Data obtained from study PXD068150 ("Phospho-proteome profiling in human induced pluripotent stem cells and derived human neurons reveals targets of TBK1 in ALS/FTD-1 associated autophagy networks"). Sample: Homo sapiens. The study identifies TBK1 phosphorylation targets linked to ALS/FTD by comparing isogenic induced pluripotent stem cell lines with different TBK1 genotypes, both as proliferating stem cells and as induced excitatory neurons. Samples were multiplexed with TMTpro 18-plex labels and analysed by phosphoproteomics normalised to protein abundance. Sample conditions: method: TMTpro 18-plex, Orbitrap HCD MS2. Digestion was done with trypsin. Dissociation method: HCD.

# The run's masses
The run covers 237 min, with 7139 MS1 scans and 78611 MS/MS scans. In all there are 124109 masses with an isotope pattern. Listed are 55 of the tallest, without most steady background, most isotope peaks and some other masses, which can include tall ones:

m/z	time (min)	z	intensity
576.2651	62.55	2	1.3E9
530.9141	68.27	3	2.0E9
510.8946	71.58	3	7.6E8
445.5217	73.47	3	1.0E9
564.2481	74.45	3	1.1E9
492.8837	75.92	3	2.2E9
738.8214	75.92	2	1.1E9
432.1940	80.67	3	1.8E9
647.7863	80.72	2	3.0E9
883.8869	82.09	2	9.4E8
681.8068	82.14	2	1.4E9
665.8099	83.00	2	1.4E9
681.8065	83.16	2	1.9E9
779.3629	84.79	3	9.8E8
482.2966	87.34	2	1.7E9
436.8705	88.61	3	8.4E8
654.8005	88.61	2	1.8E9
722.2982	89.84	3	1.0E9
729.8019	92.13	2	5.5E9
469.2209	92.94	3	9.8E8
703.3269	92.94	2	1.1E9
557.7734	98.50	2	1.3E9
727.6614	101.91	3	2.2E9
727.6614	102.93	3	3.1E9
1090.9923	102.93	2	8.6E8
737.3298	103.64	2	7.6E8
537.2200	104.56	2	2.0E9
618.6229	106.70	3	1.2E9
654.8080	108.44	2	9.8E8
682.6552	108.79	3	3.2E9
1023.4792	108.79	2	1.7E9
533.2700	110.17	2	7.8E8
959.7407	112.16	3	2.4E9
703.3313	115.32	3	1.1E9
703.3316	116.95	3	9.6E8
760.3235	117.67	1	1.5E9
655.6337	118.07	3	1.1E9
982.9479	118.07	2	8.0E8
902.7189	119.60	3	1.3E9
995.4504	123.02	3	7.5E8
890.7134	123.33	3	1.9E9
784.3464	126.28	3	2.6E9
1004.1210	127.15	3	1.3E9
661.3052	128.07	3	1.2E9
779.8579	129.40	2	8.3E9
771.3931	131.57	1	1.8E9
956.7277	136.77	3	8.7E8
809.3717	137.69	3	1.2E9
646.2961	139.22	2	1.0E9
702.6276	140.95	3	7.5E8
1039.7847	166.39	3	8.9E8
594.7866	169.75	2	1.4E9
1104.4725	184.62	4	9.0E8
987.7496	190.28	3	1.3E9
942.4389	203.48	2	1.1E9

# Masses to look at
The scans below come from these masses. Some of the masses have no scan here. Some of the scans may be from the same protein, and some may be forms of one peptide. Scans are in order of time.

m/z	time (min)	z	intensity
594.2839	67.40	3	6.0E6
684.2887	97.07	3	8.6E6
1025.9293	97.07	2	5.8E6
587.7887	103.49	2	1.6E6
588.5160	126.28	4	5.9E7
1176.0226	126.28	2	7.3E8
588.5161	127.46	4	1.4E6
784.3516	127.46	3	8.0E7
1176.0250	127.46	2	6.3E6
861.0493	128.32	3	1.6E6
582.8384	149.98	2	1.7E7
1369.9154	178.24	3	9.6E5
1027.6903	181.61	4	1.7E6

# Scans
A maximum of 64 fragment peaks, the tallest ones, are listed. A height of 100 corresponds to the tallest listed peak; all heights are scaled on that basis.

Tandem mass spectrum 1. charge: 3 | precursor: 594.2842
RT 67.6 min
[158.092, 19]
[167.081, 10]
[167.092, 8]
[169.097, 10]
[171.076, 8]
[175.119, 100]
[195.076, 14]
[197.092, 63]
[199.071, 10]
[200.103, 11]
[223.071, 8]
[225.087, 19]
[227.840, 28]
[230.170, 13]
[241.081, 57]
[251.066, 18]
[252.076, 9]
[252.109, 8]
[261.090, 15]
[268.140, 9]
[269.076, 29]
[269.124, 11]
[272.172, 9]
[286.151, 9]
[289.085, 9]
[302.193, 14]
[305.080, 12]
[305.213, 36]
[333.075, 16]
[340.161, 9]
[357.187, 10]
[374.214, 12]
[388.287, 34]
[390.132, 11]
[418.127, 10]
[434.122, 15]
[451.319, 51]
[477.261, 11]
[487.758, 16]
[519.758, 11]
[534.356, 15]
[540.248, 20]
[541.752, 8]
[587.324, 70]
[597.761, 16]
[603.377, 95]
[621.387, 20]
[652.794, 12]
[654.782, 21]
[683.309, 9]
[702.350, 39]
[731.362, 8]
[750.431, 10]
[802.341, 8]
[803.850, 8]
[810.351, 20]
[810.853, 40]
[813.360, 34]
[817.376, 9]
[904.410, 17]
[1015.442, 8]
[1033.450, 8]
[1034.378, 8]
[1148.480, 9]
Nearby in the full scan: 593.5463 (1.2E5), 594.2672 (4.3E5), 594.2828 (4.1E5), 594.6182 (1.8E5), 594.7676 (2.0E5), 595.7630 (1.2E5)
Fragment ions: 175.119 y1, 587.324 y6, 702.350 y7, 305.213 tag ion, 654.782 b10++, 540.248 b7++, 158.092 y1-NH3, 904.410 y9, 597.761 b8++, 652.794 y12++, 374.214 y3, 477.261 b2, 357.187 y3-NH3, 1148.480 y11, 817.376 y8, 286.151 y2-NH3, 731.362 b4-NH3, 1015.442 y10-H2O, 1033.450 y10
Ranking: {"(+304.21)-GDRDESDDGGVAQR": "99%"}
Protein: Centrosomal protein of 170 kDa protein B (CEP170B, Q9Y4F5)

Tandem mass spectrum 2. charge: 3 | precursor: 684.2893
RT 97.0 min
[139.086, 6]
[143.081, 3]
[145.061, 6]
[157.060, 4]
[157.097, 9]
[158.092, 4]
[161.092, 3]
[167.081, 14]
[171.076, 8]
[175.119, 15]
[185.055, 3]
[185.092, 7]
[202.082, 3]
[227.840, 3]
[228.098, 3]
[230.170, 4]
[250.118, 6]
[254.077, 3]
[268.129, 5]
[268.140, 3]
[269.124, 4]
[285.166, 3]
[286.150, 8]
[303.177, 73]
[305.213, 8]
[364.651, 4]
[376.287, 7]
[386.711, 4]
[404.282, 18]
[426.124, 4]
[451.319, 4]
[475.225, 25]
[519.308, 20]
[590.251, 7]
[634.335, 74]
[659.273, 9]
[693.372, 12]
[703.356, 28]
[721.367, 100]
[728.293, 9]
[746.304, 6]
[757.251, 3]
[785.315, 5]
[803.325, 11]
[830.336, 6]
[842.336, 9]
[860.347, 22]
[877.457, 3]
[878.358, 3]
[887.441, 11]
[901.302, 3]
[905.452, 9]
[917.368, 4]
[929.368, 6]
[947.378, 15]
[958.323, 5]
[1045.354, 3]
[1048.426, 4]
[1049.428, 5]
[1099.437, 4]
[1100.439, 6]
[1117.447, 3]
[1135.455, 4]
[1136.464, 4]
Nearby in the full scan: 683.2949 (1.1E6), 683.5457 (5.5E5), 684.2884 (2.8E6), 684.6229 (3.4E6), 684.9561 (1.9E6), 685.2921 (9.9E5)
Fragment ions: 721.367 b4, 634.335 b3, 303.177 y2, 703.356 b4-H2O, 475.225 y4, 860.347 y9-H3PO4, 519.308 b2, 404.282 b1, 947.378 y10-H3PO4, 175.119 y1, 167.081 int(SP-H2O), 693.372 a4, 887.441 b6-H2O, 803.325 y8-H3PO4, 157.097 int(SP-CO), 905.452 b6, 659.273 y6-H3PO4, 286.150 y2-NH3, 305.213 tag ion, 376.287 a1, 185.092 int(SP), 590.251 y5, 145.061 int(SG), 746.304 y7-H3PO4, 958.323 y9, 1049.428 y11-H3PO4 13C, 1136.464 y12-H3PO4 13C, 158.092 y1-NH3, 1048.426 y11-H3PO4, 1135.455 y12-H3PO4, 1045.354 y10, 202.082 int(SGG), 901.302 y8, 877.457 a6, 285.166 y2-H2O, 757.251 y6
Ranking: {"(+304.21)-VDDSPSTSGGSS(+79.97)DGDQR": "98%"}
Protein: Ubiquitin-conjugating enzyme E2 E2 (UBE2E2, Q96LR5)

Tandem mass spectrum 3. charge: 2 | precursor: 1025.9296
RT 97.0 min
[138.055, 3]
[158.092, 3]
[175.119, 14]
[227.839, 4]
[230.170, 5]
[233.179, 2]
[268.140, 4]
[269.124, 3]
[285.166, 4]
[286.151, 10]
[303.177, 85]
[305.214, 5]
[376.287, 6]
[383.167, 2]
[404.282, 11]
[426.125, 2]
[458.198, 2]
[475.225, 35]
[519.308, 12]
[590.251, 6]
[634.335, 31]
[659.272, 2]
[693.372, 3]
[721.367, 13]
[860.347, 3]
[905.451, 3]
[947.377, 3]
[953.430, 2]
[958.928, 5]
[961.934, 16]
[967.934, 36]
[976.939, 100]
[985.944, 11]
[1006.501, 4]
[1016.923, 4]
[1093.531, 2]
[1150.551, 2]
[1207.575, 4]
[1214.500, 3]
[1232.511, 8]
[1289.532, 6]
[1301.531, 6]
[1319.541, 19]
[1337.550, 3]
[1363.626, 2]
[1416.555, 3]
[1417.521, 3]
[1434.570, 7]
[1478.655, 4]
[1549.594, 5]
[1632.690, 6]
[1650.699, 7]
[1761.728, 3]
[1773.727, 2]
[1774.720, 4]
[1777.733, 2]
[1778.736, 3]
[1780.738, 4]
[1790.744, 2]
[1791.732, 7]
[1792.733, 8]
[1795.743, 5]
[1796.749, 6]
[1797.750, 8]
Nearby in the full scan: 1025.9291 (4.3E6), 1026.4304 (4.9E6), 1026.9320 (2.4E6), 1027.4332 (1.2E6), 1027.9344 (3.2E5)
Same neutral mass as scan 2, at another charge and at about the same time. The peaks in common include scan 2's b2, b3, b4, b6, y1, y2, y4 and y5.
Fragment ions: 976.939 p-H3PO4++, 303.177 y2, 475.225 y4, 634.335 b3, 1319.541 y14-H3PO4, 175.119 y1, 721.367 b4, 519.308 b2, 404.282 b1, 286.151 y2-NH3, 1232.511 y13-H3PO4, 1650.699 b15-H3PO4, 1434.570 y15-H3PO4, 590.251 y5, 376.287 a1, 305.214 tag ion, 1549.594 y16-H3PO4, 1478.655 b13-H3PO4, 1207.575 b10, 1016.923 p-H2O++, 285.166 y2-H2O, 1006.501 b7, 158.092 y1-NH3, 1417.521 y14, 947.377 y10-H3PO4, 860.347 y9-H3PO4, 905.451 b6, 693.372 a4, 1363.626 b12-H3PO4, 1093.531 b8, 458.198 y4-NH3, 1150.551 b9, 659.272 y6-H3PO4
Ranking: {"(+304.21)-VDDSPSTSGGSS(+79.97)DGDQR": "85%", "(+304.21)-VDDSPSTSGGS(+79.97)SDGDQR": "15%"}
Protein: Ubiquitin-conjugating enzyme E2 E2 (UBE2E2, Q96LR5)

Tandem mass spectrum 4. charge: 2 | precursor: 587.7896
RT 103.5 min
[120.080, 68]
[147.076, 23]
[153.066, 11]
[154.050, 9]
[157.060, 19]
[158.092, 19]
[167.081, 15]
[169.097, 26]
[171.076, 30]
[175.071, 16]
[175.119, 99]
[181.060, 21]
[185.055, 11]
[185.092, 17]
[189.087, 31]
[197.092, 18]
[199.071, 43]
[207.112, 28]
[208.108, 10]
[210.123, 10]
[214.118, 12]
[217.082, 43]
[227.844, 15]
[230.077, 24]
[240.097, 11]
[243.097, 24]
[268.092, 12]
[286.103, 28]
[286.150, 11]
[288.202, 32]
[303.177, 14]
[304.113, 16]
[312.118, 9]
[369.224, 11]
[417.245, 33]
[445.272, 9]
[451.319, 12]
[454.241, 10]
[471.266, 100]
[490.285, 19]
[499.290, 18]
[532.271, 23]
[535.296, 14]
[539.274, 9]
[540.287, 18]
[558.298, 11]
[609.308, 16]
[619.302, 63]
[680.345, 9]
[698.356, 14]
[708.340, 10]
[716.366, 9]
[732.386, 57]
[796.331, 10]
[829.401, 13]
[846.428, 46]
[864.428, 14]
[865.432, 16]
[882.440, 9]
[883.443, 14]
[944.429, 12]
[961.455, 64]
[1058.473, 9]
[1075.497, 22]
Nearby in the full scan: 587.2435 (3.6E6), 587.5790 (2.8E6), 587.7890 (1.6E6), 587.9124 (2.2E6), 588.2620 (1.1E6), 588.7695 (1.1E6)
Fragment ions: -
Ranking: none found

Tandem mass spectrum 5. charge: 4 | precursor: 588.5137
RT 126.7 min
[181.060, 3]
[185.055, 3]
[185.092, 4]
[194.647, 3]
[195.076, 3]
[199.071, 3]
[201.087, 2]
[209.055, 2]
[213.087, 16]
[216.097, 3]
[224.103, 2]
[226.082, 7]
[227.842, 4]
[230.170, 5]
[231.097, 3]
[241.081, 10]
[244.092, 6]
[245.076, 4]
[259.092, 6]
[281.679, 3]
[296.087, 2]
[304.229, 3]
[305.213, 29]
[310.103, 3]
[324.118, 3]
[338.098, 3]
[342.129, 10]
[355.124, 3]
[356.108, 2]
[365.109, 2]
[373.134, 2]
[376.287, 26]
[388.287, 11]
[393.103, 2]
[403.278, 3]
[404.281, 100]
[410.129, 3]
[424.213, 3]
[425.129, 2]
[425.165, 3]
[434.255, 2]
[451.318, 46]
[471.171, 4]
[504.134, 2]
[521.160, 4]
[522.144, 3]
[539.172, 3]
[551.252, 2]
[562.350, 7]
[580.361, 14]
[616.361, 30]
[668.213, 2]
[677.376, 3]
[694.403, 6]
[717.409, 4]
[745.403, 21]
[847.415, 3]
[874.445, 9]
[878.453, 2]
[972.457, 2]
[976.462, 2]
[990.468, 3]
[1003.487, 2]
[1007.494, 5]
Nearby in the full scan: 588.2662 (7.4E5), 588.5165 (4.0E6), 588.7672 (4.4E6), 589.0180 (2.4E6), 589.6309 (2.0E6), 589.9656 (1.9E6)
Fragment ions: 404.281 b1, 451.318 y1, 616.361 b3, 305.213 tag ion, 376.287 a1, 745.403 b4, 213.087 int(PD), 580.361 y2, 342.129 int(PDE), 241.081 int(EE-H2O), 874.445 b5, 226.082 int(EN-H2O), 562.350 y2-H2O, 244.092 int(EN), 259.092 int(EE), 694.403 y3, 1007.494 y6-H3PO4, 185.092 int(PD-CO), 245.076 int(DE), 471.171 int(PDEE), 717.409 a4, 216.097 int(EN-CO), 355.124 int(EEN-H2O), 677.376 y3-NH3, 281.679 y2-H2O++, 231.097 int(EE-CO), 324.118 int(PDE-H2O), 373.134 int(EEN), 878.453 y5-H3PO4, 1003.487 b6
Ranking: {"(+304.21)-VPDEEENEES(+79.97)DNEK(+304.21)": "99%"}
Protein: DNA topoisomerase 2-alpha (TOP2A, P11388)

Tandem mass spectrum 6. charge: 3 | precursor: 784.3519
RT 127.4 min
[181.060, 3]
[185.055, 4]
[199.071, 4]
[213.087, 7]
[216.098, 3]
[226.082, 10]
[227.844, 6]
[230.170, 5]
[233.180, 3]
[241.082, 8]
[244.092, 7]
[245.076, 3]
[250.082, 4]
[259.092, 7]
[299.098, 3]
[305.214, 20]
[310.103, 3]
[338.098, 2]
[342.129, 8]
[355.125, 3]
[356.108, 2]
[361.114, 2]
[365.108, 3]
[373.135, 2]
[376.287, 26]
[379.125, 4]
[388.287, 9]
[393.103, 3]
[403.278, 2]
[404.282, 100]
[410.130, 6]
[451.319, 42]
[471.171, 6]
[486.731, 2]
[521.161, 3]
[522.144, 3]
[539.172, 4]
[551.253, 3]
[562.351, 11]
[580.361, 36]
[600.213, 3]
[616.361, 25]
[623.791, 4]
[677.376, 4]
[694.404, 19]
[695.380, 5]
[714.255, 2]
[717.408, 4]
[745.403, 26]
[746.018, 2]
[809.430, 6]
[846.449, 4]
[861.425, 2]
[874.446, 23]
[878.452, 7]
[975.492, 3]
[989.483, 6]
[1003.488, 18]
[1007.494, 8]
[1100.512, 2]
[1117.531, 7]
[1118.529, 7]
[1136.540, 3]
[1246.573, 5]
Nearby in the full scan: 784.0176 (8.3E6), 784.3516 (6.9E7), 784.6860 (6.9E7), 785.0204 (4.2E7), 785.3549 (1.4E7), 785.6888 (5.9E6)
The same neutral mass as scan 5, in a different charge state. Shared peaks include that scan's b1, b3, b4, b5, b6, y1, y2 and y3.
Fragment ions: 404.282 b1, 451.319 y1, 580.361 y2, 376.287 a1, 745.403 b4, 616.361 b3, 874.446 b5, 305.214 tag ion, 694.404 y3, 1003.488 b6, 562.351 y2-H2O, 226.082 int(EN-H2O), 1007.494 y6-H3PO4, 241.082 int(EE-H2O), 342.129 int(PDE), 244.092 int(EN), 878.452 y5-H3PO4, 1118.529 b7 13C, 259.092 int(EE), 1117.531 b7, 213.087 int(PD), 471.171 int(PDEE), 809.430 y4, 1246.573 b8, 846.449 a5, 717.408 a4, 677.376 y3-NH3, 600.213 int(PDEEE), 216.098 int(EN-CO), 355.125 int(EEN-H2O), 1136.540 y7-H3PO4, 975.492 a6, 245.076 int(DE), 714.255 int(PDEEEN), 373.135 int(EEN), 1100.512 b7-NH3
Ranking: {"(+304.21)-VPDEEENEES(+79.97)DNEK(+304.21)": "99%"}
Protein: DNA topoisomerase 2-alpha (TOP2A, P11388)

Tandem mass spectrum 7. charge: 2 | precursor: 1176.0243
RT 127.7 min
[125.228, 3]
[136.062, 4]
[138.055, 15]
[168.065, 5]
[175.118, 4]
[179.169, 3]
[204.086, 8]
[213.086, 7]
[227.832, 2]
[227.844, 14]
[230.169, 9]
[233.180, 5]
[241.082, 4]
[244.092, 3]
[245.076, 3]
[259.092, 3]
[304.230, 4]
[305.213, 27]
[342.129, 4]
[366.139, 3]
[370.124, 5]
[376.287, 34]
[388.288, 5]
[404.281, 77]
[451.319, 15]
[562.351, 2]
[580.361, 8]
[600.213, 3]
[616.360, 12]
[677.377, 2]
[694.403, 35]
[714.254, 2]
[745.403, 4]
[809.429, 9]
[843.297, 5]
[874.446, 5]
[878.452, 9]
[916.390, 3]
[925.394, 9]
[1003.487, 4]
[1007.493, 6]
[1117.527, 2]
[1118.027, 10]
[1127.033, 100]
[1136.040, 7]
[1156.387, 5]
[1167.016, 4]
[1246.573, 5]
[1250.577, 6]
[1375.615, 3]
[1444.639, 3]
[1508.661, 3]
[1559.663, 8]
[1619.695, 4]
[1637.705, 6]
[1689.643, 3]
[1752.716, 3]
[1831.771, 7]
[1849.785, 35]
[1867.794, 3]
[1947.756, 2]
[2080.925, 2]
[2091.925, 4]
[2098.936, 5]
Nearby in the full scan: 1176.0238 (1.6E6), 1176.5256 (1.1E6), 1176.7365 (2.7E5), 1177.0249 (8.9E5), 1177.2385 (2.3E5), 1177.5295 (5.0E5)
The same neutral mass as scan 6, in a different charge state and at about the same time. Recurring here: scan 6's b5, b6, b7, b8, y1, y2, y3 and y4.
Fragment ions: 1127.033 p-H3PO4++, 404.281 b1, 1849.785 y13-H3PO4, 694.403 y3, 376.287 a1, 305.213 tag ion, 451.319 y1, 616.360 b3, 925.394 y13-H3PO4++, 878.452 y5-H3PO4, 809.429 y4, 1559.663 b11-H3PO4, 580.361 y2, 213.086 int(PD), 1250.577 y8-H3PO4, 1007.493 y6-H3PO4, 1637.705 y11-H3PO4, 1246.573 b8, 874.446 b5, 1003.487 b6, 342.129 int(PDE), 1167.016 p-H2O++, 745.403 b4, 241.082 int(EE-H2O), 600.213 int(PDEEE), 1375.615 b9, 1444.639 b10-H3PO4, 259.092 int(EE), 244.092 int(EN), 245.076 int(DE), 1508.661 y10-H3PO4, 1752.716 y12-H3PO4, 562.351 y2-H2O, 714.254 int(PDEEEN), 1947.756 y13, 677.377 y3-NH3, 1117.527 b7
Ranking: {"(+304.21)-VPDEEENEES(+79.97)DNEK(+304.21)": "99%"}
Protein: DNA topoisomerase 2-alpha (TOP2A, P11388)

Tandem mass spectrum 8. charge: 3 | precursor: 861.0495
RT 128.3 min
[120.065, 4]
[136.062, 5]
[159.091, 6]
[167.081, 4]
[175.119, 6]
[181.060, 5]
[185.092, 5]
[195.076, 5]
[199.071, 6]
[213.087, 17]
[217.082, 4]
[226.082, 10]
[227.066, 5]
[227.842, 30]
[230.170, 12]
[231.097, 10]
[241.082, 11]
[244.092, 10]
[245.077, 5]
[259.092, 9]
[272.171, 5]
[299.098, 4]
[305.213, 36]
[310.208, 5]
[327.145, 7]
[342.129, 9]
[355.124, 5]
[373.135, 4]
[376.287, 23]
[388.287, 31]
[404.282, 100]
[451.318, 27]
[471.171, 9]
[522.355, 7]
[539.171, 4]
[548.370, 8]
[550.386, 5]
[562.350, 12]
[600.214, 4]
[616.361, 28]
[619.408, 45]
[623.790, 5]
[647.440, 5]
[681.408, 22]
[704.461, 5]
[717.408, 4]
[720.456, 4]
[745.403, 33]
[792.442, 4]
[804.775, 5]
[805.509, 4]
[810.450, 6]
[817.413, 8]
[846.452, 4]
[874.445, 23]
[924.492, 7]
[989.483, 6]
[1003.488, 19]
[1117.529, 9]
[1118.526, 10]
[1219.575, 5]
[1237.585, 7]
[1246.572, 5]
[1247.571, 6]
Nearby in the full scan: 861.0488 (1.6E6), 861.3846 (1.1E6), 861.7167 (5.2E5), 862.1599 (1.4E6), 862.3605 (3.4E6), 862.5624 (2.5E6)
Relative to scan 7, this peptide measures about 230.09 Da heavier. The peaks in common include scan 7's b1, b3, b4, b5, b6, b7 and b8. Shifted by that mass: that scan's y1 to 681.408 (y3 here), y2 to 810.450 (y4 here), y3 to 924.492 (y5 here).
Fragment ions: 404.282 b1, 305.213 tag ion, 745.403 b4, 616.361 b3, 874.445 b5, 376.287 a1, 681.408 y3, 1003.488 b6, 1118.526 b7 13C, 231.097 y2-H2O, 342.129 int(PDE), 1117.529 b7, 471.171 int(PDEE), 924.492 y5, 1237.585 y8-H3PO4, 1247.571 b8 13C, 810.450 y4, 1246.572 b8, 355.124 int(EEN-H2O), 717.408 a4, 846.452 a5, 373.135 int(EEN), 120.065 y1, 600.214 int(PDEEE), 792.442 y4-H2O
Ranking: {"(+304.21)-VPDEEENEES(+79.97)DNEK(+304.21)ET": "99%"}
Protein: DNA topoisomerase 2-alpha (TOP2A, P11388)

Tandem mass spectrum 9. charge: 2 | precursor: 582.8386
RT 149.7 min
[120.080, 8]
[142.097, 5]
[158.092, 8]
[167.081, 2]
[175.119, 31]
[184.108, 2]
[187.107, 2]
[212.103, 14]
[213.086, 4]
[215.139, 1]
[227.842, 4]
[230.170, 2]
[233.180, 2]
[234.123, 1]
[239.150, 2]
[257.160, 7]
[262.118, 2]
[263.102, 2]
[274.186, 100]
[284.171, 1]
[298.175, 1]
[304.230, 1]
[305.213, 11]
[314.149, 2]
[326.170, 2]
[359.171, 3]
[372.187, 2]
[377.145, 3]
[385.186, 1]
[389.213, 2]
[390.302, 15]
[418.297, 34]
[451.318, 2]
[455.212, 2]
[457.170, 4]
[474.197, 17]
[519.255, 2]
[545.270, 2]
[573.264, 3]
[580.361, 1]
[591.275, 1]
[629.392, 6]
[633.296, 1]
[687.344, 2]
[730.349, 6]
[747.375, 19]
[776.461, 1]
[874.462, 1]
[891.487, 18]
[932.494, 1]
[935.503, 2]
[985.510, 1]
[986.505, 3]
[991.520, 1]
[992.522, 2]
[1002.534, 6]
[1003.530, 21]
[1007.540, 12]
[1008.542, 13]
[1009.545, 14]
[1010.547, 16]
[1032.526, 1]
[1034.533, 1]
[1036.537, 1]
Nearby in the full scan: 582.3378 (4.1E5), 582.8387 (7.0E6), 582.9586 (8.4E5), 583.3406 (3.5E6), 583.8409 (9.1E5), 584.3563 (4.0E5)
Fragment ions: 274.186 y2, 418.297 b1, 175.119 y1, 747.375 y6, 891.487 b5, 474.197 int(PNFD), 390.302 a1, 212.103 int(PN), 305.213 tag ion, 120.080 immonium F, 158.092 y1-NH3, 257.160 y2-NH3, 730.349 y6-NH3, 629.392 b3, 359.171 int(PNF), 573.264 int(PNFDV), 377.145 int(NFD), 262.118 int(NF), 372.187 y3-NH3, 263.102 int(FD), 184.108 int(PN-CO), 519.255 y4-NH3, 389.213 y3, 633.296 y5-NH3, 874.462 b5-NH3, 776.461 b4, 234.123 int(NF-CO)
Ranking: {"(+304.21)-IPNFDVR": "99%"}
Protein: DNA topoisomerase 2-alpha (TOP2A, P11388)

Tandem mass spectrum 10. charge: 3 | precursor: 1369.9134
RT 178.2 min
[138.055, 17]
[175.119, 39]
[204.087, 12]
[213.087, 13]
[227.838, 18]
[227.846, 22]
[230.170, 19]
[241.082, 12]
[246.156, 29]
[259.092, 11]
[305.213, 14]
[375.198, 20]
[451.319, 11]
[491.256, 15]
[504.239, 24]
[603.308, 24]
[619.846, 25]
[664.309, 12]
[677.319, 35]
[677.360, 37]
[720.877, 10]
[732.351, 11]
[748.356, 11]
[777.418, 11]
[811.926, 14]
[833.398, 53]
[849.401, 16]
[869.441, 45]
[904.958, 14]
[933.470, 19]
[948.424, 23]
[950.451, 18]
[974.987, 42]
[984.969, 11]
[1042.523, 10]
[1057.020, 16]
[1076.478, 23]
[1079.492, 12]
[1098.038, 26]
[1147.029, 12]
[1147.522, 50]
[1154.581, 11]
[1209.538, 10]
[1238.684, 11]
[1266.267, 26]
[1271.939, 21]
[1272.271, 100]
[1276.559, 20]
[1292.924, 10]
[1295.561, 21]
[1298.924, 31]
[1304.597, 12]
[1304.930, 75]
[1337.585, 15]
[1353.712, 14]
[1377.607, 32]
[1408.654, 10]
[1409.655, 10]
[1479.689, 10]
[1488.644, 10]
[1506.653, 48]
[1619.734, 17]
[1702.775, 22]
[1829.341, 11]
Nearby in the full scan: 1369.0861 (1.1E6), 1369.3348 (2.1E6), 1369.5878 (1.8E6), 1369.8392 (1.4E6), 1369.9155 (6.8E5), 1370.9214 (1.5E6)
Fragment ions: 833.398 y7, 1147.522 y10, 1506.653 y13, 869.441 b10-H3PO4++, 175.119 y1, 677.360 b6++, 1377.607 y12, 246.156 y2, 619.846 b5++, 504.239 y4, 603.308 y5, 948.424 y8, 1076.478 y9, 1702.775 y15-H3PO4, 375.198 y3, 1276.559 y11, 933.470 b12-H3PO4++, 1619.734 y14, 904.958 b11-H3PO4++, 305.213 tag ion, 1353.712 b6, 811.926 b9-H3PO4++, 241.082 int(EE-H2O), 259.092 int(EE), 732.351 y6, 1238.684 b5, 777.418 b8++, 720.877 b7++, 1488.644 y13-H2O
Ranking: {"(+304.21)-K(+304.21)QEEDDSLS(+79.97)DAGT(+79.97)YT(+79.97)IETEAQDTEVEEAR": "60%", "(+304.21)-K(+304.21)QEEDDSLS(+79.97)DAGTY(+79.97)T(+79.97)IETEAQDTEVEEAR": "30%", "(+304.21)-K(+304.21)QEEDDSLS(+79.97)DAGT(+79.97)Y(+79.97)TIETEAQDTEVEEAR": "5%"}
Protein: Centrosomal protein of 170 kDa protein B (CEP170B, Q9Y4F5)

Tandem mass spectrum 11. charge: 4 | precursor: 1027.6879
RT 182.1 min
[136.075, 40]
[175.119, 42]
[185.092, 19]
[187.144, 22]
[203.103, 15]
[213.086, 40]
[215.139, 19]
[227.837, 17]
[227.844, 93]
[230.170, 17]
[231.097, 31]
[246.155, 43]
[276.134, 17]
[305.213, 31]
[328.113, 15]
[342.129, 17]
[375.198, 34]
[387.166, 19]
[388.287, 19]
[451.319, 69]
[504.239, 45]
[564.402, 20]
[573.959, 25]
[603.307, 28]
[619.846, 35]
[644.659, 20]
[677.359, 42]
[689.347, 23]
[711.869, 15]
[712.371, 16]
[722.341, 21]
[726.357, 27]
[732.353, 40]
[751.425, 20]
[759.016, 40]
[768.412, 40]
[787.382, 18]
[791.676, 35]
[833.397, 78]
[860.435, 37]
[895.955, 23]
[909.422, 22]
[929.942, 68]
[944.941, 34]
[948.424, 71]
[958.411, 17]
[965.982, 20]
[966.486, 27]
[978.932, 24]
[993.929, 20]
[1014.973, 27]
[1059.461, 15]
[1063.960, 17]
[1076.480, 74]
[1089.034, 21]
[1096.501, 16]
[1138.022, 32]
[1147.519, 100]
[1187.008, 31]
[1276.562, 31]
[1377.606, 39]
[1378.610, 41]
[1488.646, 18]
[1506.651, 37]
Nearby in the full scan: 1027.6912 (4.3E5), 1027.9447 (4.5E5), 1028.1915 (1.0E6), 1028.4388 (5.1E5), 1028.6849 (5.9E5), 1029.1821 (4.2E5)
Fragment ions: 1147.519 y10, 833.397 y7, 1076.480 y9, 948.424 y8, 504.239 y4, 246.155 y2, 175.119 y1, 677.359 b6++, 1378.610 y12 13C, 136.075 immonium Y, 213.086 int(ET-H2O), 768.412 b8-H3PO4++, 732.353 y6, 1377.606 y12, 1506.651 y13, 619.846 b5++, 375.198 y3, 944.941 b11-H3PO4++, 1276.562 y11, 231.097 int(ET), 305.213 tag ion, 603.307 y5, 909.422 b10-H3PO4++, 187.144 int(TI-CO), 993.929 b11++, 215.139 int(TI), 1488.646 y13-H2O, 958.411 b10++, 1063.960 b13-H3PO4++, 712.371 b7-H3PO4++ 13C, 1059.461 y9-NH3, 203.103 int(ET-CO), 711.869 b7-H3PO4++
Ranking: {"(+304.21)-K(+304.21)QEEDDS(+79.97)LS(+79.97)DAGT(+79.97)YTIETEAQDTEVEEAR": "65%", "(+304.21)-K(+304.21)QEEDDS(+79.97)LS(+79.97)DAGTYT(+79.97)IETEAQDTEVEEAR": "15%", "(+304.21)-K(+304.21)QEEDDS(+79.97)LS(+79.97)DAGTY(+79.97)TIETEAQDTEVEEAR": "15%"}
Protein: Centrosomal protein of 170 kDa protein B (CEP170B, Q9Y4F5)

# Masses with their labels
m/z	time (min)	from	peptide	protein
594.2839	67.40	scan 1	(+304.21)-GDRDESDDGGVAQR	CEP170B
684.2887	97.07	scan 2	(+304.21)-VDDSPSTSGGSS(+79.97)DGDQR	UBE2E2
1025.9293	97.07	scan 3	(+304.21)-VDDSPSTSGGSS(+79.97)DGDQR (site uncertain)	UBE2E2
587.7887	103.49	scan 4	unlabelled	-
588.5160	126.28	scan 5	(+304.21)-VPDEEENEES(+79.97)DNEK(+304.21)	TOP2A
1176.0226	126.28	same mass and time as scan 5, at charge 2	(+304.21)-VPDEEENEES(+79.97)DNEK(+304.21)	TOP2A
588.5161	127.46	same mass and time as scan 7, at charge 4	(+304.21)-VPDEEENEES(+79.97)DNEK(+304.21)	TOP2A
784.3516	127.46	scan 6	(+304.21)-VPDEEENEES(+79.97)DNEK(+304.21)	TOP2A
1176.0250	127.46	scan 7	(+304.21)-VPDEEENEES(+79.97)DNEK(+304.21)	TOP2A
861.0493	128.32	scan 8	(+304.21)-VPDEEENEES(+79.97)DNEK(+304.21)ET	TOP2A
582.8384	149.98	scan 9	(+304.21)-IPNFDVR	TOP2A
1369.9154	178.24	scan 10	(+304.21)-K(+304.21)QEEDDSLS(+79.97)DAGT(+79.97)YT(+79.97)IETEAQDTEVEEAR (site uncertain)	CEP170B
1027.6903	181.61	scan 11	(+304.21)-K(+304.21)QEEDDS(+79.97)LS(+79.97)DAGT(+79.97)YTIETEAQDTEVEEAR (site uncertain)	CEP170B

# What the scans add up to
- Scans 1, 10 and 11: 2 peptides of Centrosomal protein of 170 kDa protein B (CEP170B, Q9Y4F5). These scans cover residues 557-585 and 614-627 of its 1589 residues.
- Scans 5, 6, 7, 8 and 9: 3 peptides of DNA topoisomerase 2-alpha (TOP2A, P11388). These scans cover residues 864-870 and 1097-1112 of its 1531 residues.